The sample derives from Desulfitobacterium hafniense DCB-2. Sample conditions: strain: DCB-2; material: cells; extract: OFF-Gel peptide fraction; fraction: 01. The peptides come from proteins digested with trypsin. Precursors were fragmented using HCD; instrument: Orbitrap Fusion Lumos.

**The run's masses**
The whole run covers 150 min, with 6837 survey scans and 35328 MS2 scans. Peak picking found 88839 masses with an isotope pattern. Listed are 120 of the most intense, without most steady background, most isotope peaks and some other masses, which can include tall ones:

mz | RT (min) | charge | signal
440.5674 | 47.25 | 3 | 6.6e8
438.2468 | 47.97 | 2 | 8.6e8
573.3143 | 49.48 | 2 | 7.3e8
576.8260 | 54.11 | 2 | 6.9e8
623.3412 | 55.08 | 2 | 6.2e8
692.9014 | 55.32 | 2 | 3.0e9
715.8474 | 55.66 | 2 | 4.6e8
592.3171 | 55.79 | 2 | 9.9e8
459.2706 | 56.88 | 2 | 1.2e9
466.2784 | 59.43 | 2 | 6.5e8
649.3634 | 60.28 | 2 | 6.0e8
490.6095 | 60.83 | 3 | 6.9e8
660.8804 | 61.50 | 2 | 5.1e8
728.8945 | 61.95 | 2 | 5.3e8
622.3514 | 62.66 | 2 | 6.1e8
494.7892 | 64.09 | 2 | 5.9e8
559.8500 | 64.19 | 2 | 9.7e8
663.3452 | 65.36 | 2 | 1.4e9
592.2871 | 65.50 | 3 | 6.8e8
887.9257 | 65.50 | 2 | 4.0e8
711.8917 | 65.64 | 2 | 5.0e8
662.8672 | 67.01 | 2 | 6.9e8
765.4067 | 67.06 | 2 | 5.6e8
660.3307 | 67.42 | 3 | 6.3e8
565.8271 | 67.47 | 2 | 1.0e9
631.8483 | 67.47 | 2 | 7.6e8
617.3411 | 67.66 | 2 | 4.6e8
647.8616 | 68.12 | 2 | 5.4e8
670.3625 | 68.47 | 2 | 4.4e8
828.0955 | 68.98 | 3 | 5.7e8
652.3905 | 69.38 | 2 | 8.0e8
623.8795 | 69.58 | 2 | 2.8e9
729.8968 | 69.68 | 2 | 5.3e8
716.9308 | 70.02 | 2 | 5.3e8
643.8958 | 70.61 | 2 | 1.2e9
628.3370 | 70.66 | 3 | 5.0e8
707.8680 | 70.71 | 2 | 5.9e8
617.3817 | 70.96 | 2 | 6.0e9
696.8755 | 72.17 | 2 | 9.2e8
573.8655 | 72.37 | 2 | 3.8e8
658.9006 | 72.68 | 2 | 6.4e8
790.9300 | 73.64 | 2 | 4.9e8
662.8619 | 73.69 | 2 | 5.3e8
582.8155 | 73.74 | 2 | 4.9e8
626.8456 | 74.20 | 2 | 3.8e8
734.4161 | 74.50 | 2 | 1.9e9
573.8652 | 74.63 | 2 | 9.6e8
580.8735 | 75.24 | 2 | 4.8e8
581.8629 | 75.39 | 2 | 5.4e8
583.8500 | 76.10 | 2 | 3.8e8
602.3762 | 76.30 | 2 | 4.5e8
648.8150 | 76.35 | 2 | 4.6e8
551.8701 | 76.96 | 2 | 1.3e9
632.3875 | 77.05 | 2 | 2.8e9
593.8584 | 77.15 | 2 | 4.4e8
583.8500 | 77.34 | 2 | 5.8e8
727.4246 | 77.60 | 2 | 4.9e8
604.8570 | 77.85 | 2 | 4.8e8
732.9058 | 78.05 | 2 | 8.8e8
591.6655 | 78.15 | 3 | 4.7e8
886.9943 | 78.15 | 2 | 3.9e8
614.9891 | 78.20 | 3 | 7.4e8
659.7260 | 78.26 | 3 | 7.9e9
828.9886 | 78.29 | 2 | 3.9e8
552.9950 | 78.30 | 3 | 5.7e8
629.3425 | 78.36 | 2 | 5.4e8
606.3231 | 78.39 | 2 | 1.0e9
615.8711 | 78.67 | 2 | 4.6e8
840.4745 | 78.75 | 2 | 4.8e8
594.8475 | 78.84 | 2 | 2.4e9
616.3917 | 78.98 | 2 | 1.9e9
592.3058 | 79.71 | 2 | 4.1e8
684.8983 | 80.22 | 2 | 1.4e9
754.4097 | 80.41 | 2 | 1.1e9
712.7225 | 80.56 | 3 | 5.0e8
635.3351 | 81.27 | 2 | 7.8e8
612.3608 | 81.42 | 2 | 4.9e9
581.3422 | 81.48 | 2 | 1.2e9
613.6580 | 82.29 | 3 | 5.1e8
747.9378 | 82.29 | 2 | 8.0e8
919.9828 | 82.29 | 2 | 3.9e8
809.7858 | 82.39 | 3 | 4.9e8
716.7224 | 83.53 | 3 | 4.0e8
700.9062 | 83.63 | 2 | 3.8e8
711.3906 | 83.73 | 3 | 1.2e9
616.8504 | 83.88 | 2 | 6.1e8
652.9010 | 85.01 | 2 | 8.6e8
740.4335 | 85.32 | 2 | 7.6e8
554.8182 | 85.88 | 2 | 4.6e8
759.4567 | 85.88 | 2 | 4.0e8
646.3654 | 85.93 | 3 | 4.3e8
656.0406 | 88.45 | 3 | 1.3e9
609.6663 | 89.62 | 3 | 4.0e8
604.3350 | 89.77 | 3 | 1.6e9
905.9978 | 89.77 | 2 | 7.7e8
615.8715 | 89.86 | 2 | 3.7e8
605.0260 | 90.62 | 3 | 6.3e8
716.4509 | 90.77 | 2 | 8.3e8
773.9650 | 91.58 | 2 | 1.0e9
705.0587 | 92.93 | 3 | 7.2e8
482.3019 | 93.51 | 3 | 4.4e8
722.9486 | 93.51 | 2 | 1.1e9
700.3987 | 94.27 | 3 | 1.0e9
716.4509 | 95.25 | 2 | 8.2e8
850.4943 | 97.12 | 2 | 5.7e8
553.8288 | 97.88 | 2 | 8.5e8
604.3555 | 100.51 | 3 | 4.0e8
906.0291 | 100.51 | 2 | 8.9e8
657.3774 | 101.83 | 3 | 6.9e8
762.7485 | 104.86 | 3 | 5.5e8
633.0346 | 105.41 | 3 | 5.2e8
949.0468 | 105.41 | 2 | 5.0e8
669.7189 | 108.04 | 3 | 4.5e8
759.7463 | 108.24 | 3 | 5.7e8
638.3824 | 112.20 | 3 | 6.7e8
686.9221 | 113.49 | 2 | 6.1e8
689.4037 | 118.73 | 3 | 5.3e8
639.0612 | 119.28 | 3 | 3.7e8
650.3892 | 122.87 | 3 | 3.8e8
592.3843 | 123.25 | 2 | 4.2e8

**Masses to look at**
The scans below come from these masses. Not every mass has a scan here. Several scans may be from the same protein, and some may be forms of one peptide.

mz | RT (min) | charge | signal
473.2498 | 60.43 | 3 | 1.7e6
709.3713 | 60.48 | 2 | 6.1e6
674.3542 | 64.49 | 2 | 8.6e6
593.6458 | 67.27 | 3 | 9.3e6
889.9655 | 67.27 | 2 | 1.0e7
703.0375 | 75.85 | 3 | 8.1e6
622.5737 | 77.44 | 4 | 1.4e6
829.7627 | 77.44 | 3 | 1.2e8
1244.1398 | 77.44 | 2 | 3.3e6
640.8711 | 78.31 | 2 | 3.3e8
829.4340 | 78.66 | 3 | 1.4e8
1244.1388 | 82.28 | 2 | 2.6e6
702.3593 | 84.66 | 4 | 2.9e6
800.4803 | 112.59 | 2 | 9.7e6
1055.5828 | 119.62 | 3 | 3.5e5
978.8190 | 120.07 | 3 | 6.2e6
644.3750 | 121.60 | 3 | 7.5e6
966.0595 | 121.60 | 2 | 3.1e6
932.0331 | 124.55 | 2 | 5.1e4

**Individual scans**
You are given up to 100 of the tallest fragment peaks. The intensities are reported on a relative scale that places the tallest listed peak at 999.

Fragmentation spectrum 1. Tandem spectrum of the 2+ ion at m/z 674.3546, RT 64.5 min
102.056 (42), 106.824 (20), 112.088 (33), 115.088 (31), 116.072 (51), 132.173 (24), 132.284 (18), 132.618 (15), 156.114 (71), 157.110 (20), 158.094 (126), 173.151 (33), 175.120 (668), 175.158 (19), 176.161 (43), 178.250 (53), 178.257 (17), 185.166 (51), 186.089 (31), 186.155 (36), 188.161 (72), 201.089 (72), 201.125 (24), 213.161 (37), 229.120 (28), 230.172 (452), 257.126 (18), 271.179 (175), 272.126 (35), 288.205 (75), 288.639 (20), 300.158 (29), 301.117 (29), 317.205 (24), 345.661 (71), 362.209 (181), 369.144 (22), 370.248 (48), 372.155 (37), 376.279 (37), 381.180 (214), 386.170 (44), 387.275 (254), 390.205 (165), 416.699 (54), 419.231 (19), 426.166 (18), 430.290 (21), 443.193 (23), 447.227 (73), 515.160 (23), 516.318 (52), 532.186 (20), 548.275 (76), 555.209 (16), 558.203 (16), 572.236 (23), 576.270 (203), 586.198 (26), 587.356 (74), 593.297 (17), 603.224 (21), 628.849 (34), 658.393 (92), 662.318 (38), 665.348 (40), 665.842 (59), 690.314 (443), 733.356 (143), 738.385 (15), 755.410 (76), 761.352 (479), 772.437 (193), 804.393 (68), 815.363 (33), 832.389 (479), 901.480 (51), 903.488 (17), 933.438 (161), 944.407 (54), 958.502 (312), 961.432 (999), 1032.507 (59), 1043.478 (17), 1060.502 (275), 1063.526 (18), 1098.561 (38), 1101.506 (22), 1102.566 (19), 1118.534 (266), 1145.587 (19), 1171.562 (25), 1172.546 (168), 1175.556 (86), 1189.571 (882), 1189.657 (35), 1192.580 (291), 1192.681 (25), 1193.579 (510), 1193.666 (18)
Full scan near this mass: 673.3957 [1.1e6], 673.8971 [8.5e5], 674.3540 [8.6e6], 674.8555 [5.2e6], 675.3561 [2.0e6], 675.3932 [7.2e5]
What each peak is: y1 +R at 175.120 | y2 +L at 288.205 | y3 +V at 387.275 | y4 +E at 516.318 | y5 +A at 587.356 | y6 +A at 658.393 | y7 +N at 772.437 | y8 +E at 901.480 | y9 +G at 958.502 | b1 +(+229.16)-C(+57.02) at 390.205 | b2 +G at 447.227 | b3 +E at 576.270 | b4 +N at 690.314 | b5 +A at 761.352 | b6 +A at 832.389 | b7 +E at 961.432 | b8 +V at 1060.502 | y1-18 at 157.110 | y1-17 at 158.094 | y2-17 at 271.179 | y3-17 at 370.248 | y7-17 at 755.410 | b6-17 at 815.363 | b7-17 at 944.407 | b8-17 at 1043.478 | a1 at 362.209 | a2 at 419.231 | a3 at 548.275 | a4 at 662.318 | a5 at 733.356 | a6 at 804.393 | a7 at 933.438 | a8 at 1032.507 | p-18^2 at 665.348 | p-17^2 at 665.842 | int VL-28 at 185.166 | int NA at 186.089 | int AE at 201.089 | int EV-28 at 201.125 | int VL at 213.161 | int EV at 229.120 | int NAA at 257.126 | int AAE at 272.126 | int AEV at 300.158 | int GEN at 301.117 | int GENA at 372.155 | int ENAA at 386.170 | imm E at 102.056 | imm R-17 at 112.088 | cleaved tag at 230.172
Interpretation: (+229.16)-C(+57.02)GENAAEVLR
Match confidence: firm, 99%
Other candidates: nothing close
Protein: Dinitrogenase iron-molybdenum cofactor biosynthesis protein (Dhaf_1982, B8FRA7)

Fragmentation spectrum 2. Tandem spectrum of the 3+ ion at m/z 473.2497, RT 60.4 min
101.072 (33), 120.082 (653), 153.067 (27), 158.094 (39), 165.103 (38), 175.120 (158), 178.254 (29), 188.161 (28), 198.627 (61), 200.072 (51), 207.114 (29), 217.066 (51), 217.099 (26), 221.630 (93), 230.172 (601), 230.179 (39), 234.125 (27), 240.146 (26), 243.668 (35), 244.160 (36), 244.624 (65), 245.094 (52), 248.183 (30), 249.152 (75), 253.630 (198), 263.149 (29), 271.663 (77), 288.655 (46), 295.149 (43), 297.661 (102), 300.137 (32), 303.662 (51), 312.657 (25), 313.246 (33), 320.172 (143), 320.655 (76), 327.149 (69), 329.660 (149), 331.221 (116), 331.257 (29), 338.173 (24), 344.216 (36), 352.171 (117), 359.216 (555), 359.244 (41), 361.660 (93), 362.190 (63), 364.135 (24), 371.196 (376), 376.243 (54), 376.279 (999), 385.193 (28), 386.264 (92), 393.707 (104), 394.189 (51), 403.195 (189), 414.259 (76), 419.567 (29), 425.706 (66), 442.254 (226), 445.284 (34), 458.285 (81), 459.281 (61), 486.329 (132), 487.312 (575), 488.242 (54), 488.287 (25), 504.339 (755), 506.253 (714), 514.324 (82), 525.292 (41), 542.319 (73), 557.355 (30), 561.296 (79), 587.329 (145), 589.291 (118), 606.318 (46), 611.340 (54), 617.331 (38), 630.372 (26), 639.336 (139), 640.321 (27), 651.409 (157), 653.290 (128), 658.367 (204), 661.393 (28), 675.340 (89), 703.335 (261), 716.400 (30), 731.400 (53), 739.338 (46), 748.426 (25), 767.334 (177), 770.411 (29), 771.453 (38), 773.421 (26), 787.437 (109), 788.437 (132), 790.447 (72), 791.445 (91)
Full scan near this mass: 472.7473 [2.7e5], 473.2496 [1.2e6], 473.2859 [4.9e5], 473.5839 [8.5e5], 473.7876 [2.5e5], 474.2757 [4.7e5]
What each peak is: y1 +K(+229.16) at 376.279 | y2 +Q at 504.339 | y3 +F at 651.409 | b1 +(+229.16)-E at 359.216 | b2 +M(+15.99) at 506.253 | b3 +M(+15.99) at 653.290 | b4 +N at 767.334 | y2-18 at 486.329 | y2-17 at 487.312 | y2-17^2 at 244.160 | y4-17 at 748.426 | b2-64 at 442.254 | b2-18 at 488.242 | b3-64 at 589.291 | b4-64 at 703.335 | a1 at 331.221 | a4 at 739.338 | imm Q at 101.072 | imm F at 120.082 | cleaved tag at 230.172
Interpretation: (+229.16)-EM(+15.99)M(+15.99)NFQK(+229.16)
Match confidence: firm, 99%
Other candidates: nothing close
Protein: Flagellin (Dhaf_4189, B8FTV4)

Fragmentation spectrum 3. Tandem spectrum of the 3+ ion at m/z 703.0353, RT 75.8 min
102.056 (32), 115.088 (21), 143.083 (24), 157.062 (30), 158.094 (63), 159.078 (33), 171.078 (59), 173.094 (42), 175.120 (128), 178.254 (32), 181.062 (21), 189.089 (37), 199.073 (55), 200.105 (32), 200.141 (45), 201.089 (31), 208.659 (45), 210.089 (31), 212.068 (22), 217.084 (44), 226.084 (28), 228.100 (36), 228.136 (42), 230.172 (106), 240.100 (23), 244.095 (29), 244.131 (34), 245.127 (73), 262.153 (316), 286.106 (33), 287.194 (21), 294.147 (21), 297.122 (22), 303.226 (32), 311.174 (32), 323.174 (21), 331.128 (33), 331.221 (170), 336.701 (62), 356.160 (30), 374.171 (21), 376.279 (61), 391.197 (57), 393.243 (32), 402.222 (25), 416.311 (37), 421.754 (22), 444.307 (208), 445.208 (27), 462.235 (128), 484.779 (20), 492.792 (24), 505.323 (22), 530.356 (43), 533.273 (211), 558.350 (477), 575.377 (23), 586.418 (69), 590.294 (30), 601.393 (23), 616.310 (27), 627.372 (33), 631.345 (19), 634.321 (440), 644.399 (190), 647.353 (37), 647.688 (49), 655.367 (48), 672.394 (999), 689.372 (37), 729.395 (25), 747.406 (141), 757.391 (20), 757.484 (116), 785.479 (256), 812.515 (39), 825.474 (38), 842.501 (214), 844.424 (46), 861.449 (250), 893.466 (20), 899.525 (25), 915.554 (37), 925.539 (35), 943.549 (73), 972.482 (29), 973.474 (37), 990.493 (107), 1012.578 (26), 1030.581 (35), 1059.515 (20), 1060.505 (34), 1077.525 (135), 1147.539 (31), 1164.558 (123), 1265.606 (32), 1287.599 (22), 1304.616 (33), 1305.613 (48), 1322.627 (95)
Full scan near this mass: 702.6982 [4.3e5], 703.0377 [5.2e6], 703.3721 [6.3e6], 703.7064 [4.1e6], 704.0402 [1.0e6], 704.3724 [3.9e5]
What each peak is: y1 +R at 175.120 | y2 +S at 262.153 | y3 +E at 391.197 | y4 +A at 462.235 | y5 +A at 533.273 | y6 +T at 634.321 | y7 +L at 747.406 | y8 +N at 861.449 | y9 +E at 990.493 | y10 +S at 1077.525 | y11 +S at 1164.558 | y12 +T at 1265.606 | y13 +G at 1322.627 | b1 +(+229.16)-T at 331.221 | b2 +I at 444.307 | b3 +N at 558.350 | b4 +N at 672.394 | b5 +L at 785.479 | b6 +G at 842.501 | b7 +T at 943.549 | b8 +S at 1030.581 | y1-17 at 158.094 | y2-17 at 245.127 | y3-17 at 374.171 | y4-17 at 445.208 | y6-18 at 616.310 | y7-18 at 729.395 | y8-17 at 844.424 | y9-18 at 972.482 | y9-17 at 973.474 | y10-18 at 1059.515 | y10-17 at 1060.505 | y11-17 at 1147.539 | y13-18 at 1304.616 | y13-17 at 1305.613 | b4-17 at 655.367 | b6-17 at 825.474 | b7-18 at 925.539 | b8-18 at 1012.578 | a1 at 303.226 | a2 at 416.311 | a3 at 530.356 | a4 at 644.399 | a5 at 757.484 | a7 at 915.554 | int AA-28 at 115.088 | int AA at 143.083 | int GT at 159.078 | int TS-18 at 171.078 | int TA at 173.094 | int TS at 189.089 | int SE-18 at 199.073 | int IN-28 at 200.141 | int AE at 201.089 | int SE at 217.084 | int EN-18 at 226.084 | int IN at 228.136 | int EN at 244.095 | int TAA at 244.131 | int SEN at 331.128 | imm E at 102.056 | cleaved tag at 230.172
Interpretation: (+229.16)-TINNLGTSSENLTAAESR
Match confidence: firm, 99%
Other candidates: nothing close
Protein: Flagellin (Dhaf_4189, B8FTV4)

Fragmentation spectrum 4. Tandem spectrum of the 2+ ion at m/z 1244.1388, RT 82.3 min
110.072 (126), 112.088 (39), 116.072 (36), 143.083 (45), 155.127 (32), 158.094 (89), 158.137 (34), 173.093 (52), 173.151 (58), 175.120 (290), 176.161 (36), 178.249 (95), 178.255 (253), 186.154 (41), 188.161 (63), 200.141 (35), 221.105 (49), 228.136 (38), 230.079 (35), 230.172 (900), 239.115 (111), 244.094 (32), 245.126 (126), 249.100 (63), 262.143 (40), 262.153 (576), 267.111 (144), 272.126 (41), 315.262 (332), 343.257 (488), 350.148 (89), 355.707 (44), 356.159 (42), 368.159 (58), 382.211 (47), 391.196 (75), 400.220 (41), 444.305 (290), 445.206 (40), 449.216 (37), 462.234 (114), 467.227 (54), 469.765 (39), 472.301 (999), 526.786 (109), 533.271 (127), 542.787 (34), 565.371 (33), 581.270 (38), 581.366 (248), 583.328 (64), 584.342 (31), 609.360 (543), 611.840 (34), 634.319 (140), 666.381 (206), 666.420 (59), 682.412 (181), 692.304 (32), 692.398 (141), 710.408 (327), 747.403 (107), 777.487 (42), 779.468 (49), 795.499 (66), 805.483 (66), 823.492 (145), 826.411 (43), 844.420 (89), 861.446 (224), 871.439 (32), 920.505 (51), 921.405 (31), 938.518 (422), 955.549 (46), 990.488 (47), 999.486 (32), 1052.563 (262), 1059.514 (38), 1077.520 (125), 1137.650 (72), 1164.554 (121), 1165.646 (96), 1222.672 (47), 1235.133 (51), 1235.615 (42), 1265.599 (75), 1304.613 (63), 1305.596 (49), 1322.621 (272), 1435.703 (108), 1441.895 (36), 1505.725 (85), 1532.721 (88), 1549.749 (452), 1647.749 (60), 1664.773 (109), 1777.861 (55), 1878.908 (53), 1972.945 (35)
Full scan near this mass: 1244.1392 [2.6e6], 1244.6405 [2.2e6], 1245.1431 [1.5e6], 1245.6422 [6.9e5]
Against scan 3, this peptide measures about 380.18 Da heavier. Recurring here: that scan's y6, y7, y8, y9, y10, y11, y12 and y13. Moved by the same mass: that scan's b3 to 938.518 (b6 here), b4 to 1052.563 (b7 here), b5 to 1165.646 (b8 here), b6 to 1222.672 (b9 here).
What each peak is: y1 +R at 175.120 | y2 +S at 262.153 | y3 +E at 391.196 | y4 +A at 462.234 | y5 +A at 533.271 | y6 +T at 634.319 | y7 +L at 747.403 | y8 +N at 861.446 | y9 +E at 990.488 | y10 +S at 1077.520 | y11 +S at 1164.554 | y12 +T at 1265.599 | y13 +G at 1322.621 | y14 +L at 1435.703 | y15 +N at 1549.749 | y16 +N(+0.98) at 1664.773 | y17 +I at 1777.861 | y18 +T at 1878.908 | b1 +(+229.16)-L at 343.257 | b2 +E at 472.301 | b3 +H at 609.360 | b4 +T at 710.408 | b5 +I at 823.492 | b6 +N(+0.98) at 938.518 | b7 +N at 1052.563 | b8 +L at 1165.646 | b9 +G at 1222.672 | y1-17 at 158.094 | y2-17 at 245.126 | y4-17 at 445.206 | y8-17 at 844.420 | y10-18 at 1059.514 | y13-18 at 1304.613 | y13-17 at 1305.596 | y15-17 at 1532.721 | y16-17 at 1647.749 | y19-18^2 at 999.486 | b4-18 at 692.398 | b5-18 at 805.483 | b6-18 at 920.505 | a1 at 315.262 | a2 at 444.305 | a3 at 581.366 | a4 at 682.412 | a5 at 795.499 | a8 at 1137.650 | p-18^2 at 1235.133 | p-17^2 at 1235.615 | int AA at 143.083 | int TA at 173.093 | int NL-28 at 200.141 | int HT-18 at 221.105 | int NL at 228.136 | int N(+0.98)N at 230.079 | int HT at 239.115 | int EN at 244.094 | int EH-18 at 249.100 | int EH at 267.111 | int AAE at 272.126 | int EHT-18 at 350.148 | int EHT at 368.159 | int NLTA at 400.220 | int HTIN(+0.98) at 467.227 | imm H at 110.072 | imm R-17 at 112.088 | cleaved tag at 230.172
Interpretation: (+229.16)-LEHTIN(+0.98)NLGTSSENLTAAESR
Match confidence: firm, 99%
Other candidates: nothing close
Protein: Flagellin (Dhaf_4189, B8FTV4)

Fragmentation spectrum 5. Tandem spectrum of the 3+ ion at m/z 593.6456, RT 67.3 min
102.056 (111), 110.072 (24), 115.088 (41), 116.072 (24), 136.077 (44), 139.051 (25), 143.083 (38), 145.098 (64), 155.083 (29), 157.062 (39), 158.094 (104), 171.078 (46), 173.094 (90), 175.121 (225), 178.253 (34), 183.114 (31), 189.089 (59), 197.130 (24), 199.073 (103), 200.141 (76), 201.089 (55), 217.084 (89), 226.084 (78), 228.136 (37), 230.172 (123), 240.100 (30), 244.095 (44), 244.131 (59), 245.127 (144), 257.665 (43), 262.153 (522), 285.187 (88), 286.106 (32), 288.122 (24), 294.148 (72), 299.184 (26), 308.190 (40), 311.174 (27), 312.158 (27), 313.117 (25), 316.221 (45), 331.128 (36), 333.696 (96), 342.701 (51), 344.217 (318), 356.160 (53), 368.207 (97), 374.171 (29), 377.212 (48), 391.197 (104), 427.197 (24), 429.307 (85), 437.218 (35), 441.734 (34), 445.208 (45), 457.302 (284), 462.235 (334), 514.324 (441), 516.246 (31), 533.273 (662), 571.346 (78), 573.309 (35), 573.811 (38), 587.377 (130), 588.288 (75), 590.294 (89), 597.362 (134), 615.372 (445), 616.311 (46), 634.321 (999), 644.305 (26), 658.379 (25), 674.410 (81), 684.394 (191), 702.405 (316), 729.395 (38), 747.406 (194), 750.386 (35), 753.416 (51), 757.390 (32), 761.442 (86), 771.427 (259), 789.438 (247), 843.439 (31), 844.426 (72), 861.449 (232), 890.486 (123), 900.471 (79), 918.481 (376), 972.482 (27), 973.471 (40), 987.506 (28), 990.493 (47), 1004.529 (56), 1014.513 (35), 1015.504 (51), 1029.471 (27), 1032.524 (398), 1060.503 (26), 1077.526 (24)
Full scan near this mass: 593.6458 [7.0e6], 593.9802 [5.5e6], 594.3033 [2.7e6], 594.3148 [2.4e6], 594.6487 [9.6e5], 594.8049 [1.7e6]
Compared with scan 3, this peptide measures about 328.17 Da lighter. Recurring here: scan 3's y3, y4, y5, y6, y7, y8, y9 and y10. Moved by the same mass: that scan's b4 to 344.217 (b1 here), b5 to 457.302 (b2 here), b6 to 514.324 (b3 here), b7 to 615.372 (b4 here), b8 to 702.405 (b5 here).
What each peak is: y1 +R at 175.121 | y2 +S at 262.153 | y3 +E at 391.197 | y4 +A at 462.235 | y5 +A at 533.273 | y6 +T at 634.321 | y7 +L at 747.406 | y8 +N at 861.449 | y9 +E at 990.493 | y10 +S at 1077.526 | b1 +(+229.16)-N at 344.217 | b2 +L at 457.302 | b3 +G at 514.324 | b4 +T at 615.372 | b5 +S at 702.405 | b6 +S at 789.438 | b7 +E at 918.481 | b8 +N at 1032.524 | y1-17 at 158.094 | y2-17 at 245.127 | y3-17 at 374.171 | y4-17 at 445.208 | y5-17 at 516.246 | y6-18 at 616.311 | y7-18 at 729.395 | y8-18 at 843.439 | y8-17 at 844.426 | y9-18 at 972.482 | y9-17 at 973.471 | y10-17 at 1060.503 | b4-18 at 597.362 | b5-18 at 684.394 | b6-18 at 771.427 | b7-18 at 900.471 | b8-18 at 1014.513 | b8-17 at 1015.504 | a1 at 316.221 | a2 at 429.307 | a4 at 587.377 | a5 at 674.410 | a6 at 761.442 | a7 at 890.486 | a8 at 1004.529 | int AA-28 at 115.088 | int AA at 143.083 | int TA-28 at 145.098 | int TA-18 at 155.083 | int TS-18 at 171.078 | int TA at 173.094 | int TS at 189.089 | int SE-18 at 199.073 | int NL-28 at 200.141 | int AE at 201.089 | int SE at 217.084 | int EN-18 at 226.084 | int NL at 228.136 | int EN at 244.095 | int TAA at 244.131 | int AES at 288.122 | int SEN-18 at 313.117 | int SEN at 331.128 | imm E at 102.056 | cleaved tag at 230.172
Interpretation: (+229.16)-NLGTSSENLTAAESR
Match confidence: firm, 99%
Other candidates: nothing close
Protein: Flagellin (Dhaf_4189, B8FTV4)

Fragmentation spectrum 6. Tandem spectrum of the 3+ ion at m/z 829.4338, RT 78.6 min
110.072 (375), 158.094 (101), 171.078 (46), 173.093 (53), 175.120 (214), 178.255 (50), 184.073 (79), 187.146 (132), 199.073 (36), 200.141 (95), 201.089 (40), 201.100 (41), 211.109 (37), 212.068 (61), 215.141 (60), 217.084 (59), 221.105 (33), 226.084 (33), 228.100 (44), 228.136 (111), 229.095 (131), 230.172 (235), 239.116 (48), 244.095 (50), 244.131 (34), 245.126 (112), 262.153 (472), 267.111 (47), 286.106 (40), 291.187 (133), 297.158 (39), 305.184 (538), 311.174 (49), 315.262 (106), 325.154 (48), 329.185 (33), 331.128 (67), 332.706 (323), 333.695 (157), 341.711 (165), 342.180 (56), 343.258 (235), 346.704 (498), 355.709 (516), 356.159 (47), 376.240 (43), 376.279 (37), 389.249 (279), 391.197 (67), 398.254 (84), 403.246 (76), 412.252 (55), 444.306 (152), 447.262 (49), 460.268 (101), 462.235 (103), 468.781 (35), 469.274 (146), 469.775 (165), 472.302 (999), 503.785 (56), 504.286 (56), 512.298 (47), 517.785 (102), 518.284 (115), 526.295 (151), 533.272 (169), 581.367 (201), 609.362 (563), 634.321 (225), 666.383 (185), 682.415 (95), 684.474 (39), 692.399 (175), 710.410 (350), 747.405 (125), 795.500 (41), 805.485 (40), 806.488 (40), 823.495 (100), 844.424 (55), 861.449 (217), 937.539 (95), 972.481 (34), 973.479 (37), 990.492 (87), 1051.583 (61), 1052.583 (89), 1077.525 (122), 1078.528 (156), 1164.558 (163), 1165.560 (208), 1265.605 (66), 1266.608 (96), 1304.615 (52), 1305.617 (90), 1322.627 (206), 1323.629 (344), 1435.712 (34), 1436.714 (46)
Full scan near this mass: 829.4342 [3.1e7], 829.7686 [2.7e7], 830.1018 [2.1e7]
Relative to scan 4, the neutral mass is about 0.98 Da lighter. Recurring here: that scan's y7, y8, y9, y10, y11, y12, y13 and y14. Shifted by that mass: that scan's b6 to 937.539, b7 to 1051.583.
What each peak is: y1 +R at 175.120 | y2 +S at 262.153 | y3 +E at 391.197 | y4 +A at 462.235 | y5 +A at 533.272 | y6 +T at 634.321 | y7 +L at 747.405 | y8 +N at 861.449 | y9 +E at 990.492 | y10 +S at 1077.525 | y11 +S at 1164.558 | y12 +T at 1265.605 | y13 +G at 1322.627 | y14 +L at 1435.712 | b1 +(+229.16)-L at 343.258 | b2 +E at 472.302 | b3 +H at 609.362 | b3^2 at 305.184 | b4 +T at 710.410 | b4^2 at 355.709 | b5 +I at 823.495 | b5^2 at 412.252 | b6 +N at 937.539 | b6^2 at 469.274 | b7 +N at 1051.583 | b7^2 at 526.295 | y1-17 at 158.094 | y2-17 at 245.126 | y8-17 at 844.424 | y9-18 at 972.481 | y13-18 at 1304.615 | b4-18 at 692.399 | b4-18^2 at 346.704 | b5-18 at 805.485 | b5-18^2 at 403.246 | b6-18^2 at 460.268 | b7-17^2 at 517.785 | a1 at 315.262 | a2 at 444.306 | a3 at 581.367 | a4 at 682.415 | a5 at 795.500 | int TA at 173.093 | int TI-28 at 187.146 | int SE-18 at 199.073 | int IN-28 at 200.141 | int AE at 201.089 | int NN-28 at 201.100 | int TI at 215.141 | int SE at 217.084 | int HT-18 at 221.105 | int EN-18 at 226.084 | int IN at 228.136 | int NN at 229.095 | int HT at 239.116 | int EN at 244.095 | int TAA at 244.131 | int EH at 267.111 | int TIN-18 at 311.174 | int TIN at 329.185 | int SEN at 331.128 | int INN at 342.180 | imm H at 110.072 | cleaved tag at 230.172 | b6^2 isotope at 469.775 | b7-17^2 isotope at 518.284 | b5-18 isotope at 806.488 | y9-18 isotope at 973.479 | y10 isotope at 1078.528 | y11 isotope at 1165.560 | y12 isotope at 1266.608 | y14 isotope at 1436.714
Interpretation: (+229.16)-LEHTINNLGTSSENLTAAESR
Match confidence: firm, 99%
Other candidates: nothing close
Protein: Flagellin (Dhaf_4189, B8FTV4)

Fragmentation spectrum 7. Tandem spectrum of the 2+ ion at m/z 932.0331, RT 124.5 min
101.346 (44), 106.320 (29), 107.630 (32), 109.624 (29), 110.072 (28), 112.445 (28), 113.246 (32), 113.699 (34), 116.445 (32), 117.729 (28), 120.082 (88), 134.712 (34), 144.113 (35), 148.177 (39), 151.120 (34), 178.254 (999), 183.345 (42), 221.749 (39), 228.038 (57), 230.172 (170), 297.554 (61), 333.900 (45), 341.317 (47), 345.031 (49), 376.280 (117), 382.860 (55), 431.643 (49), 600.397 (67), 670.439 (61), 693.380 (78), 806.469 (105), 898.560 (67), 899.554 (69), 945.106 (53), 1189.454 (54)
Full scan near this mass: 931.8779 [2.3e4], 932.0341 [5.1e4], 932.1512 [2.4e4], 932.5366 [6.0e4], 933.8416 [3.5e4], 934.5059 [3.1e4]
What each peak is: nothing assigned
Interpretation: not identified

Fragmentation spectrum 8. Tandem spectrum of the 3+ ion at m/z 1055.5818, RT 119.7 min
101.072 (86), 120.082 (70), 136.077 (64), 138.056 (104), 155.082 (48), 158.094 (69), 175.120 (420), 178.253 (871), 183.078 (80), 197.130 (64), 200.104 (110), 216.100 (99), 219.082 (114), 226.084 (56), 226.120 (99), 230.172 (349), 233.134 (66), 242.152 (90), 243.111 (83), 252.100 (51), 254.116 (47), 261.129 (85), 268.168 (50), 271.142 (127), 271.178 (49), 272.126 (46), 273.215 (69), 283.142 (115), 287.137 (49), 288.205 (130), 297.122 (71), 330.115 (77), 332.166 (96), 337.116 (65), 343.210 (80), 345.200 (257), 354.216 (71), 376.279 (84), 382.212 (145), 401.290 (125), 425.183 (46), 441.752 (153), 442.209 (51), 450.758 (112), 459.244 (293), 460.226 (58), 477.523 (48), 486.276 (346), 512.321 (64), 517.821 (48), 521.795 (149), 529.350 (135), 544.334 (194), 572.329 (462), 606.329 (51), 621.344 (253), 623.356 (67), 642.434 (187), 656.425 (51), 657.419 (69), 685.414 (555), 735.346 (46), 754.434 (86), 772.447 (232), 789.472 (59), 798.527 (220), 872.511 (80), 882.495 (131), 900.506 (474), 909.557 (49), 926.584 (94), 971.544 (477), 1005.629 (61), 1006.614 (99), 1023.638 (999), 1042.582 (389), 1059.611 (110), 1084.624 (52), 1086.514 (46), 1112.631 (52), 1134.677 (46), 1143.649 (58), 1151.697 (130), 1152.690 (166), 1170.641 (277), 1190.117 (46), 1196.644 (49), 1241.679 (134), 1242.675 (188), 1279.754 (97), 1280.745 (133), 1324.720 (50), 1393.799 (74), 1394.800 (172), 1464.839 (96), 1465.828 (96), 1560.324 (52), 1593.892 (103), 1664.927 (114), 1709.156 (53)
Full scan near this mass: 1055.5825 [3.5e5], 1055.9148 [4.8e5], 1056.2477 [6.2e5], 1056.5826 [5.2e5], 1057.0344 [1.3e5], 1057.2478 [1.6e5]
What each peak is: y1 +R at 175.120 | y2 +L at 288.205 | y3 +L at 401.290 | y4 +Q at 529.350 | y5 +L at 642.434 | y7 +GV at 798.527 | y8 +Q at 926.584 | y9 +P at 1023.638 | y9^2 at 512.321 | y10 +Q at 1151.697 | y11 +Q at 1279.754 | y12 +N at 1393.799 | y13 +A at 1464.839 | b1 +(+229.16)-N(+0.98) at 345.200 | b2 +N at 459.244 | b3 +I at 572.329 | b4 +L at 685.414 | b5 +S at 772.447 | b6 +Q at 900.506 | b7 +A at 971.544 | b8 +A at 1042.582 | b9 +Q at 1170.641 | b10 +A at 1241.679 | y1-17 at 158.094 | y2-17 at 271.178 | y8-17 at 909.557 | y9-17 at 1006.614 | y10-17 at 1134.677 | b5-18 at 754.434 | b6-18 at 882.495 | b11-64 at 1324.720 | a3 at 544.334 | a4 at 657.419 | a6 at 872.511 | int QA at 200.104 | int SQ at 216.100 | int AM(+15.99) at 219.082 | int QP at 226.120 | int M(+15.99)L-28 at 233.134 | int LQ at 242.152 | int NQ at 243.111 | int M(+15.99)L at 261.129 | int QAA at 271.142 | int PQG at 283.142 | int SQA at 287.137 | int AM(+15.99)L at 332.166 | int PQGV at 382.212 | int QANQ at 442.209 | int QAM(+15.99)L at 460.226 | int PQGVLQ at 623.356 | imm Q at 101.072 | cleaved tag at 230.172 | y10 isotope at 1152.690 | b10 isotope at 1242.675
Interpretation: (+229.16)-N(+0.98)NILSQAAQAM(+15.99)LAQANQQPQGVLQLLR
Match confidence: good, 95%
Other candidates: nothing close
Protein: Flagellin (Dhaf_4189, B8FTV4)

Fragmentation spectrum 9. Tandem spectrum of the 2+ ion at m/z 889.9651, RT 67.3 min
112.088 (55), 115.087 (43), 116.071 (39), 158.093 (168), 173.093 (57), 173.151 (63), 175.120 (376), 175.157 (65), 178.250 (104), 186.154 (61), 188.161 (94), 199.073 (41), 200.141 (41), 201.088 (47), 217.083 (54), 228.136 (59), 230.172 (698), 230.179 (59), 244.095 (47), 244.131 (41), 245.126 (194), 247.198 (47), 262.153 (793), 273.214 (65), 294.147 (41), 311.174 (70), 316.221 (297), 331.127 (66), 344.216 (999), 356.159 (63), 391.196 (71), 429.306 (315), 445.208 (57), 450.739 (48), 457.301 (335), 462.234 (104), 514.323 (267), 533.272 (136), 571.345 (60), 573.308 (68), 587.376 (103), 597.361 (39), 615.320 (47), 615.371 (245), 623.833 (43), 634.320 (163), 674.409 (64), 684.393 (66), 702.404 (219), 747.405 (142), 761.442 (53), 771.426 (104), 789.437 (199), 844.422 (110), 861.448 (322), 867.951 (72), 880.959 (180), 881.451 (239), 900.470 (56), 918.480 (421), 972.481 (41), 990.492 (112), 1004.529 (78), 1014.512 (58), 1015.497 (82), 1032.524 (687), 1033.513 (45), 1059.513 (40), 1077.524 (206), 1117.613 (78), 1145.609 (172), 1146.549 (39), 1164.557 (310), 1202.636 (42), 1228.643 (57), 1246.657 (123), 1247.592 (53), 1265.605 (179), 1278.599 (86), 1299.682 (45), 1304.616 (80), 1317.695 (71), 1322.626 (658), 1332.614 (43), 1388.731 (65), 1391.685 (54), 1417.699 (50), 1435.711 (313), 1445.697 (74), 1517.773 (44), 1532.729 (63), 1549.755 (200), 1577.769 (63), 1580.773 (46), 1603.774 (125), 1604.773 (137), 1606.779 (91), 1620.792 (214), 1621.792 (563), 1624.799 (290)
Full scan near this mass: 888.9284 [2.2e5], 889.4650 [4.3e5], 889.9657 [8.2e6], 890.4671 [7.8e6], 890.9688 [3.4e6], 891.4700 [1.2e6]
Same neutral mass as scan 5, in a different charge state and at about the same time. Shared peaks include that scan's y3, y4, y5, y6, y7, y8, y9 and y10.
What each peak is: y1 +R at 175.120 | y2 +S at 262.153 | y3 +E at 391.196 | y4 +A at 462.234 | y5 +A at 533.272 | y6 +T at 634.320 | y7 +L at 747.405 | y8 +N at 861.448 | y9 +E at 990.492 | y10 +S at 1077.524 | y11 +S at 1164.557 | y12 +T at 1265.605 | y13 +G at 1322.626 | y14 +L at 1435.711 | b1 +(+229.16)-N at 344.216 | b2 +L at 457.301 | b3 +G at 514.323 | b4 +T at 615.371 | b5 +S at 702.404 | b6 +S at 789.437 | b7 +E at 918.480 | b8 +N at 1032.524 | b9 +L at 1145.609 | b10 +T at 1246.657 | b11 +A at 1317.695 | b12 +A at 1388.731 | b13 +E at 1517.773 | y1-17 at 158.093 | y2-17 at 245.126 | y4-17 at 445.208 | y8-17 at 844.422 | y9-18 at 972.481 | y10-18 at 1059.513 | y11-18 at 1146.549 | y12-18 at 1247.592 | y13-18 at 1304.616 | y14-18 at 1417.699 | b4-18 at 597.361 | b5-18 at 684.393 | b6-18 at 771.426 | b7-18 at 900.470 | b8-18 at 1014.512 | b8-17 at 1015.497 | b10-18 at 1228.643 | b11-18 at 1299.682 | a1 at 316.221 | a2 at 429.306 | a4 at 587.376 | a5 at 674.409 | a6 at 761.442 | a8 at 1004.529 | a9 at 1117.613 | p-18^2 at 880.959 | p-17^2 at 881.451 | int TA at 173.093 | int SE-18 at 199.073 | int NL-28 at 200.141 | int AE at 201.088 | int SE at 217.083 | int NL at 228.136 | int EN at 244.095 | int TAA at 244.131 | int SEN at 331.127 | imm R-17 at 112.088 | cleaved tag at 230.172
Interpretation: (+229.16)-NLGTSSENLTAAESR
Match confidence: firm, 99%
Other candidates: nothing close
Protein: Flagellin (Dhaf_4189, B8FTV4)

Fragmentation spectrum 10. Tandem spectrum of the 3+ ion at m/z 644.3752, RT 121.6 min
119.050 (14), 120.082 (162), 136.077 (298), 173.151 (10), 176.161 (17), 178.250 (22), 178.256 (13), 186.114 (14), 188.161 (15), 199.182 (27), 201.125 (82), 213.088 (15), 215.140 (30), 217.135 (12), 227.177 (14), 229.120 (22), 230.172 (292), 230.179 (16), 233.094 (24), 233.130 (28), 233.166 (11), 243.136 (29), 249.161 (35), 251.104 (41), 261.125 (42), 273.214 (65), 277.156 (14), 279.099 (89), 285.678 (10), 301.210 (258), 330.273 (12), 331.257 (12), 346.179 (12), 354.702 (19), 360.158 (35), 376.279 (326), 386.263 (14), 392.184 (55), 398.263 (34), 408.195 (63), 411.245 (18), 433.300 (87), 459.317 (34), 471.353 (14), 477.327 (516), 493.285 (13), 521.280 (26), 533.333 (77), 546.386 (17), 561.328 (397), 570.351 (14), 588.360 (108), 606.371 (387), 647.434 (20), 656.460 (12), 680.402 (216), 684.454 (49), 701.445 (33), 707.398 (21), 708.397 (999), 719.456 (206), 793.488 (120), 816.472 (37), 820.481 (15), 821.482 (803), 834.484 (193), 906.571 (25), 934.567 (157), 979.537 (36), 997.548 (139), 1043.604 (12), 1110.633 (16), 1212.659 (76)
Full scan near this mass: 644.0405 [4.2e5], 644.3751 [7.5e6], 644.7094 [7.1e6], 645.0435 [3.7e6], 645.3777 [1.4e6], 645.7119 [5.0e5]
What each peak is: y1 +K(+229.16) at 376.279 | y2 +T at 477.327 | y3 +E at 606.371 | y4 +L at 719.456 | y5 +D at 834.484 | y6 +Y at 997.548 | y7 +I at 1110.633 | b1 +(+229.16)-A at 301.210 | b2 +P at 398.263 | b3 +Y at 561.328 | b4 +F at 708.397 | b5 +L at 821.482 | b6 +I at 934.567 | b8 +YD at 1212.659 | y2-18 at 459.317 | y3-18 at 588.360 | y4-18 at 701.445 | y5-18 at 816.472 | y6-18 at 979.537 | a1 at 273.214 | a3 at 533.333 | a4 at 680.402 | a5 at 793.488 | a6 at 906.571 | int LI-28 at 199.182 | int DL-28 at 201.125 | int LE-28 at 215.140 | int LI at 227.177 | int DL at 229.120 | int PY-28 at 233.130 | int LE at 243.136 | int IY-28 at 249.161 | int YD-28 at 251.104 | int PY at 261.125 | int IY at 277.156 | int YD at 279.099 | int IYD at 392.184 | int PYF at 408.195 | int PYFL at 521.280 | imm F at 120.082 | imm Y at 136.077 | cleaved tag at 230.172
Interpretation: (+229.16)-APYFLIYDLETK(+229.16)
Match confidence: firm, 99%
Other candidates: nothing close
Protein: Dinitrogenase iron-molybdenum cofactor biosynthesis protein (Dhaf_1982, B8FRA7)

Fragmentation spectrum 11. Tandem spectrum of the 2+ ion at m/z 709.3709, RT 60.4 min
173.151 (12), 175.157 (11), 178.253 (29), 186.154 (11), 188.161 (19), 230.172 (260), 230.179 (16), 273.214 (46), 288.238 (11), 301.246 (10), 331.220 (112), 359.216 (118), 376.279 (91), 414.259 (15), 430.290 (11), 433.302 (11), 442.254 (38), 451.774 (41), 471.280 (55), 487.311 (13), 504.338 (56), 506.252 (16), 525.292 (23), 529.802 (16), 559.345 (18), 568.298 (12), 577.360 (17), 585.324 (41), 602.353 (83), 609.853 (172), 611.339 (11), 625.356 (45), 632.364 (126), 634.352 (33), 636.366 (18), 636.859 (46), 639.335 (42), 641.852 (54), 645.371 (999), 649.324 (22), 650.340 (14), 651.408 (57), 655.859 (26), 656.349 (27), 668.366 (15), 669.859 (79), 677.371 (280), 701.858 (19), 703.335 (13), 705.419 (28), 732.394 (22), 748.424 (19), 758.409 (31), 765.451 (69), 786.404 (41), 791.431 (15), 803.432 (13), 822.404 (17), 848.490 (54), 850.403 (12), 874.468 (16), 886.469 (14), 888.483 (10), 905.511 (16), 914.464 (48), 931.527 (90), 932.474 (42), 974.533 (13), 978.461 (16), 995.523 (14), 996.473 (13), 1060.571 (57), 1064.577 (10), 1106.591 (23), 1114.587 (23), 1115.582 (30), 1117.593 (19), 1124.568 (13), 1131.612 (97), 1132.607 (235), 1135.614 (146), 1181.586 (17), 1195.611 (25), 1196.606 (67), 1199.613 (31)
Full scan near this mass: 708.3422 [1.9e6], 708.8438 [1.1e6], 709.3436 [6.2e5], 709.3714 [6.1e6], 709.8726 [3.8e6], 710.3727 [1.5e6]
Same neutral mass as scan 2, at another charge and at about the same time. Recurring here: that scan's b1, b2, y1, y2 and y3.
What each peak is: y1 +K(+229.16) at 376.279 | y2 +Q at 504.338 | y3 +F at 651.408 | y4 +N at 765.451 | b1 +(+229.16)-E at 359.216 | b2 +M(+15.99) at 506.252 | y2-17 at 487.311 | y4-17 at 748.424 | y5-64 at 848.490 | y6-64 at 995.523 | b2-64 at 442.254 | b4-64 at 703.335 | b5-64 at 850.403 | b6-64 at 978.461 | a1 at 331.220 | p-64^2 at 677.371 | cleaved tag at 230.172
Interpretation: (+229.16)-EM(+15.99)M(+15.99)NFQK(+229.16)
Match confidence: good, 90%
Other candidates: nothing close
Protein: Flagellin (Dhaf_4189, B8FTV4)

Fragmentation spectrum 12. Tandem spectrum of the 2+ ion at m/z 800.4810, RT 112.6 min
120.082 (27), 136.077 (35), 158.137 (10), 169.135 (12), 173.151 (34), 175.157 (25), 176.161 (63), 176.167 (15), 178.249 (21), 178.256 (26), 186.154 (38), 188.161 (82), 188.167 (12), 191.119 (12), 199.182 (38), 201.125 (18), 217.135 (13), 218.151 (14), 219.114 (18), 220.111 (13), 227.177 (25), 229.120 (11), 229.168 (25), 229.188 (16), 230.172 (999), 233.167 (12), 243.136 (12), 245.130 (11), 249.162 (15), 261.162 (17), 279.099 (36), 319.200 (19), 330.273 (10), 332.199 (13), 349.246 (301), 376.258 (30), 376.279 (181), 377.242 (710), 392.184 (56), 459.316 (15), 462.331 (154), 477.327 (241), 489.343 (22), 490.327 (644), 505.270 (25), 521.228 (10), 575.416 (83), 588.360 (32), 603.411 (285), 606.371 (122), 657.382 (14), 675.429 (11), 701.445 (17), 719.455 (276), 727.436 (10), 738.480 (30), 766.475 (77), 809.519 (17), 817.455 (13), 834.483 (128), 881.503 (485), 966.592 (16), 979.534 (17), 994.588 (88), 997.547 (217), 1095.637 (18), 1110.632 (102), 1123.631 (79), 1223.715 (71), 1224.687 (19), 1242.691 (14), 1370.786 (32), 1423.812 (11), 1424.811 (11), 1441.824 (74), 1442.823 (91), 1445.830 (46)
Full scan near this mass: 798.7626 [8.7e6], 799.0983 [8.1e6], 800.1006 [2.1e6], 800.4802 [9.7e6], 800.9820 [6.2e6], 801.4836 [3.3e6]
Against scan 10, the neutral mass is about 331.16 Da lighter. Recurring here: that scan's y1, y2, y3, y4, y5, y6 and y7. Moved by the same mass: that scan's b4 to 377.242 (b1 here), b5 to 490.327 (b2 here), b6 to 603.411 (b3 here), b8 to 881.503 (b5 here).
What each peak is: y1 +K(+229.16) at 376.279 | y2 +T at 477.327 | y3 +E at 606.371 | y4 +L at 719.455 | y5 +D at 834.483 | y6 +Y at 997.547 | y7 +I at 1110.632 | y8 +L at 1223.715 | b1 +(+229.16)-F at 377.242 | b2 +L at 490.327 | b3 +I at 603.411 | b4 +Y at 766.475 | b5 +D at 881.503 | b6 +L at 994.588 | b7 +E at 1123.631 | b8 +T at 1224.687 | y2-18 at 459.316 | y3-18 at 588.360 | y4-18 at 701.445 | y5-17 at 817.455 | y6-18 at 979.534 | a1 at 349.246 | a2 at 462.331 | a3 at 575.416 | a4 at 738.480 | a6 at 966.592 | a7 at 1095.637 | int LI-28 at 199.182 | int DL-28 at 201.125 | int LI at 227.177 | int DL at 229.120 | int LE at 243.136 | int YD at 279.099 | int IYD at 392.184 | int LIYD at 505.270 | int YDLE at 521.228 | imm F at 120.082 | imm Y at 136.077 | cleaved tag at 230.172
Interpretation: (+229.16)-FLIYDLETK(+229.16)
Match confidence: firm, 99%
Other candidates: nothing close
Protein: Dinitrogenase iron-molybdenum cofactor biosynthesis protein (Dhaf_1982, B8FRA7)

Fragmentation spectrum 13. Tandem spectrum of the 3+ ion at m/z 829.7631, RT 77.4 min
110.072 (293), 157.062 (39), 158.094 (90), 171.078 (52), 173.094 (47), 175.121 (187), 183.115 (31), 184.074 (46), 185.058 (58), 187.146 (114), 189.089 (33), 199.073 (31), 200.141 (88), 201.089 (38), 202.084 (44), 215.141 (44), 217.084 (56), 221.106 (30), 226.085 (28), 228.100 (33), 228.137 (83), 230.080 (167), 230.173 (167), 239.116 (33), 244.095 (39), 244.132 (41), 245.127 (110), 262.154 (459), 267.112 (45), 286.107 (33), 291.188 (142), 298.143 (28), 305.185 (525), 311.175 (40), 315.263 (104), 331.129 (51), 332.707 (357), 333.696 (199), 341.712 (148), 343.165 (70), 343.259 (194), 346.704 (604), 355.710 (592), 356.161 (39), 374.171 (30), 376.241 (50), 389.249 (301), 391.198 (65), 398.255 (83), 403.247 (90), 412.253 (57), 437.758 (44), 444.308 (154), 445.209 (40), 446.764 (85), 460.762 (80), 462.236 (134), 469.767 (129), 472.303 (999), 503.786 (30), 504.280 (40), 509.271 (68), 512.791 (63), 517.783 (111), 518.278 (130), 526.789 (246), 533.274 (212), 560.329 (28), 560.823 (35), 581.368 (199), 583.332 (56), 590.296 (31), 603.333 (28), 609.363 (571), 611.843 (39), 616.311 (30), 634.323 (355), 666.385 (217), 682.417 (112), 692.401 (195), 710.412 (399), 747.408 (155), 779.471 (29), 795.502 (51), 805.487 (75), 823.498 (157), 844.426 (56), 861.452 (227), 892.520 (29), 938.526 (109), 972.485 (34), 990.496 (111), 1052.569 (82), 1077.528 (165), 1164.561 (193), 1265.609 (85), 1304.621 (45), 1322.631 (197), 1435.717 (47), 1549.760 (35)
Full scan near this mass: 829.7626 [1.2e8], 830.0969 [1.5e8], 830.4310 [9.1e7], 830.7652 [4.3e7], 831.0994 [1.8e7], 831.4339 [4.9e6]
Same neutral mass as scan 4, at another charge, but 5 min earlier. Shared peaks include scan 4's y8, y9, y10, y11, y12, y13, y14 and y15.
What each peak is: y1 +R at 175.121 | y2 +S at 262.154 | y3 +E at 391.198 | y4 +A at 462.236 | y5 +A at 533.274 | y6 +T at 634.323 | y7 +L at 747.408 | y8 +N at 861.452 | y9 +E at 990.496 | y10 +S at 1077.528 | y11 +S at 1164.561 | y12 +T at 1265.609 | y13 +G at 1322.631 | y14 +L at 1435.717 | y15 +N at 1549.760 | b1 +(+229.16)-L at 343.259 | b2 +E at 472.303 | b3 +H at 609.363 | b3^2 at 305.185 | b4 +T at 710.412 | b4^2 at 355.710 | b5 +I at 823.498 | b5^2 at 412.253 | b6 +N(+0.98) at 938.526 | b6^2 at 469.767 | b7 +N at 1052.569 | b7^2 at 526.789 | b8^2 +L at 583.332 | b9^2 +G at 611.843 | y1-17 at 158.094 | y2-17 at 245.127 | y3-17 at 374.171 | y4-17 at 445.209 | y6-18 at 616.311 | y8-17 at 844.426 | y9-18 at 972.485 | y13-18 at 1304.621 | b4-18 at 692.401 | b4-18^2 at 346.704 | b5-18 at 805.487 | b5-18^2 at 403.247 | b6-18^2 at 460.762 | b7-18^2 at 517.783 | b7-17^2 at 518.278 | b9-17^2 at 603.333 | a1 at 315.263 | a2 at 444.308 | a3 at 581.368 | a4 at 682.417 | a5 at 795.502 | int TS-18 at 171.078 | int TA at 173.094 | int TI-28 at 187.146 | int TS at 189.089 | int SE-18 at 199.073 | int NL-28 at 200.141 | int AE at 201.089 | int N(+0.98)N-28 at 202.084 | int TI at 215.141 | int SE at 217.084 | int HT-18 at 221.106 | int EN-18 at 226.085 | int NL at 228.137 | int N(+0.98)N at 230.080 | int HT at 239.116 | int EN at 244.095 | int TAA at 244.132 | int EH at 267.112 | int SEN at 331.129 | int IN(+0.98)N at 343.165 | imm H at 110.072 | cleaved tag at 230.173
Interpretation: (+229.16)-LEHTIN(+0.98)NLGTSSENLTAAESR
Match confidence: firm, 99%
Other candidates: nothing close
Protein: Flagellin (Dhaf_4189, B8FTV4)

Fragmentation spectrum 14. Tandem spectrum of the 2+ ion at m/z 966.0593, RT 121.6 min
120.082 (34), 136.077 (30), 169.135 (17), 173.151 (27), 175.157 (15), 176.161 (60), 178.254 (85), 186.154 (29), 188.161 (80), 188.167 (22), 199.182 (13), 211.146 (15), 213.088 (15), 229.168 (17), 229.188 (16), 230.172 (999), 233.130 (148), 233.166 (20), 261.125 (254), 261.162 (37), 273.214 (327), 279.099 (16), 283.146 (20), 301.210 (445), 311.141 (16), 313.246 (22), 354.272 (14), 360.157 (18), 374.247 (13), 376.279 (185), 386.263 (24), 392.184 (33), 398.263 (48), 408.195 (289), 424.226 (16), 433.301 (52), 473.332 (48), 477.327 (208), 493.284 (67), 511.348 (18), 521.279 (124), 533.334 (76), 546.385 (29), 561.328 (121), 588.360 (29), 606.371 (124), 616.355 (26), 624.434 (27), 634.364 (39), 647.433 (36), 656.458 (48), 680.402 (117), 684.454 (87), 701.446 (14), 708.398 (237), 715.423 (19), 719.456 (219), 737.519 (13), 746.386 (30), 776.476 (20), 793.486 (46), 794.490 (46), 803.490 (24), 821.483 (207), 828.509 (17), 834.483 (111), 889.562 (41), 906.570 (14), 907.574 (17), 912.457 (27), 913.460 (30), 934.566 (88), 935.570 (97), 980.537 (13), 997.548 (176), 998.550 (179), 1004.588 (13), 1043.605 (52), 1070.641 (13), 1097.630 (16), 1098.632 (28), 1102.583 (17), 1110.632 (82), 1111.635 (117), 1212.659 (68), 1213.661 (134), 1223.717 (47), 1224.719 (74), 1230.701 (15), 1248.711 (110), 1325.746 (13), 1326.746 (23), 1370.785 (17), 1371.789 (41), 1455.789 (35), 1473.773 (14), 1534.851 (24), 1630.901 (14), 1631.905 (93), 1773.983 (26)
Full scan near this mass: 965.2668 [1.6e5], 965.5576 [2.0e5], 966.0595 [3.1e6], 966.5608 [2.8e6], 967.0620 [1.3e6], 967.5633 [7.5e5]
The same neutral mass as scan 10, in a different charge state and at about the same time. The peaks in common include scan 10's b8, y1, y2, y3, y4, y5, y6 and y7.
What each peak is: y1 +K(+229.16) at 376.279 | y2 +T at 477.327 | y3 +E at 606.371 | y4 +L at 719.456 | y5 +D at 834.483 | y6 +Y at 997.548 | y7 +I at 1110.632 | y8 +L at 1223.717 | y9 +F at 1370.785 | y11 +PY at 1630.901 | b1 +(+229.16)-A at 301.210 | b2 +P at 398.263 | b3 +Y at 561.328 | b4 +F at 708.398 | b5 +L at 821.483 | b6 +I at 934.566 | b7 +Y at 1097.630 | b8 +D at 1212.659 | b9 +L at 1325.746 | y3-18 at 588.360 | y4-18 at 701.446 | a1 at 273.214 | a3 at 533.334 | a4 at 680.402 | a5 at 793.486 | a6 at 906.570 | int FLI at 374.247 | int IYD at 392.184 | int PYF at 408.195 | int YFL at 424.226 | int PYFL at 521.279 | int PYFLI at 634.364 | imm F at 120.082 | imm Y at 136.077 | cleaved tag at 230.172 | a5 isotope at 794.490 | b6 isotope at 935.570 | y6 isotope at 998.550
Interpretation: (+229.16)-APYFLIYDLETK(+229.16)
Match confidence: firm, 99%
Other candidates: nothing close
Protein: Dinitrogenase iron-molybdenum cofactor biosynthesis protein (Dhaf_1982, B8FRA7)

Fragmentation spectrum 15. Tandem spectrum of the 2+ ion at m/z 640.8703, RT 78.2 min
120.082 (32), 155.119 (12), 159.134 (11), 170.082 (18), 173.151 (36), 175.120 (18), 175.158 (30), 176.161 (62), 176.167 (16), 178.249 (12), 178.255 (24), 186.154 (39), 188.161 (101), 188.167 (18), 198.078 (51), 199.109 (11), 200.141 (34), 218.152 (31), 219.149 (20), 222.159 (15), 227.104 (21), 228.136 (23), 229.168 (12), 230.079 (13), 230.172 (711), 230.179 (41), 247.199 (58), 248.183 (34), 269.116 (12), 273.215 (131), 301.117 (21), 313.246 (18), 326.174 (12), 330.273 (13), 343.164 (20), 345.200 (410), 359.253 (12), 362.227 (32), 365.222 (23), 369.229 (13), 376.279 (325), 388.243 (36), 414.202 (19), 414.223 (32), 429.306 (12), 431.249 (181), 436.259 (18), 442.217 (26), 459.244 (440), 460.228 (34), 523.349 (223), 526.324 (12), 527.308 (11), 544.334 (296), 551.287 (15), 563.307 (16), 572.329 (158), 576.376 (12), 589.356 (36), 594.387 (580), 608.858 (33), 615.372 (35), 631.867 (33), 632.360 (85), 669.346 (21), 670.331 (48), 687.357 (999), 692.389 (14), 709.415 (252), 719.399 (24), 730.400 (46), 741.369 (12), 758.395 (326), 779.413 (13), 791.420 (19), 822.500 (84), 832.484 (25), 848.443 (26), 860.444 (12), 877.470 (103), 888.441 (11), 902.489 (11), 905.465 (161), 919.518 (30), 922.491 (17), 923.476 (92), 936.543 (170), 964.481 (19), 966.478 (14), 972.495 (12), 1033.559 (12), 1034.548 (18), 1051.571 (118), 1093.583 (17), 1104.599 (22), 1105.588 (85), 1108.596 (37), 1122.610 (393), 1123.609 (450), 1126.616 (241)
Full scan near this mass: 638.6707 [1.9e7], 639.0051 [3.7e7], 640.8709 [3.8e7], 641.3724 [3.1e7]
What each peak is: y1 +K(+229.16) at 376.279 | y2 +F at 523.349 | y3 +A at 594.387 | y4 +D at 709.415 | y5 +I at 822.500 | y6 +N at 936.543 | b1 +(+229.16)-D at 345.200 | b2 +N at 459.244 | b3 +I at 572.329 | b4 +D at 687.357 | b5 +A at 758.395 | b6 +F at 905.465 | y1-17 at 359.253 | y3-18 at 576.376 | y4-17 at 692.389 | y6-17 at 919.518 | b2-17 at 442.217 | b4-18 at 669.346 | b4-17 at 670.331 | b5-17 at 741.369 | b6-17 at 888.441 | a2 at 431.249 | a3 at 544.334 | a5 at 730.400 | a6 at 877.470 | p-18^2 at 631.867 | p-17^2 at 632.360 | int NI-28 at 200.141 | int NI at 228.136 | int NID at 343.164 | int NIDA at 414.202 | imm F at 120.082 | cleaved tag at 230.172
Interpretation: (+229.16)-DNIDAFK(+229.16)
Match confidence: firm, 99%
Other candidates: nothing close
Protein: Dinitrogenase iron-molybdenum cofactor biosynthesis protein (Dhaf_1982, B8FRA7)

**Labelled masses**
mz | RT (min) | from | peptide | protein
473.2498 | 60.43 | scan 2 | (+229.16)-EM(+15.99)M(+15.99)NFQK(+229.16) | Flagellin (B8FTV4)
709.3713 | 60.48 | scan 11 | (+229.16)-EM(+15.99)M(+15.99)NFQK(+229.16) | Flagellin (B8FTV4)
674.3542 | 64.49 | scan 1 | (+229.16)-C(+57.02)GENAAEVLR | Dinitrogenase iron-molybdenum cofactor biosynthesis protein (B8FRA7)
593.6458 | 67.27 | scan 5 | (+229.16)-NLGTSSENLTAAESR | Flagellin (B8FTV4)
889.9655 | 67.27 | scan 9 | (+229.16)-NLGTSSENLTAAESR | Flagellin (B8FTV4)
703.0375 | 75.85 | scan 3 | (+229.16)-TINNLGTSSENLTAAESR | Flagellin (B8FTV4)
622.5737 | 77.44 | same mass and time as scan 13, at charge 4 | (+229.16)-LEHTIN(+0.98)NLGTSSENLTAAESR | Flagellin (B8FTV4)
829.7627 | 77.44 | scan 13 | (+229.16)-LEHTIN(+0.98)NLGTSSENLTAAESR | Flagellin (B8FTV4)
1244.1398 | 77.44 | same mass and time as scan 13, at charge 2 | (+229.16)-LEHTIN(+0.98)NLGTSSENLTAAESR | Flagellin (B8FTV4)
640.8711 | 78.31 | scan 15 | (+229.16)-DNIDAFK(+229.16) | Dinitrogenase iron-molybdenum cofactor biosynthesis protein (B8FRA7)
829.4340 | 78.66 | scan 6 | (+229.16)-LEHTINNLGTSSENLTAAESR | Flagellin (B8FTV4)
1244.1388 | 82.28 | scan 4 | (+229.16)-LEHTIN(+0.98)NLGTSSENLTAAESR | Flagellin (B8FTV4)
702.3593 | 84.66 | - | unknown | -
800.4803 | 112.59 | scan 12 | (+229.16)-FLIYDLETK(+229.16) | Dinitrogenase iron-molybdenum cofactor biosynthesis protein (B8FRA7)
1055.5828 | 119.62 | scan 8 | (+229.16)-N(+0.98)NILSQAAQAM(+15.99)LAQANQQPQGVLQLLR | Flagellin (B8FTV4)
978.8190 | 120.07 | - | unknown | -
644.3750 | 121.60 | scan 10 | (+229.16)-APYFLIYDLETK(+229.16) | Dinitrogenase iron-molybdenum cofactor biosynthesis protein (B8FRA7)
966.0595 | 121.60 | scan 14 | (+229.16)-APYFLIYDLETK(+229.16) | Dinitrogenase iron-molybdenum cofactor biosynthesis protein (B8FRA7)
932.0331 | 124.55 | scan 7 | unknown | -

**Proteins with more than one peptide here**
- Scans 1, 10, 12, 14 and 15: 4 peptides of Dinitrogenase iron-molybdenum cofactor biosynthesis protein (Dhaf_1982, B8FRA7). These scans cover residues 23-34, 71-80 and 96-102 of its 122 residues.
- Scans 2, 3, 4, 5, 6, 8, 9, 11 and 13: 5 peptides of Flagellin (Dhaf_4189, B8FTV4). These scans cover residues 323-343 and 352-385 of its 385 residues.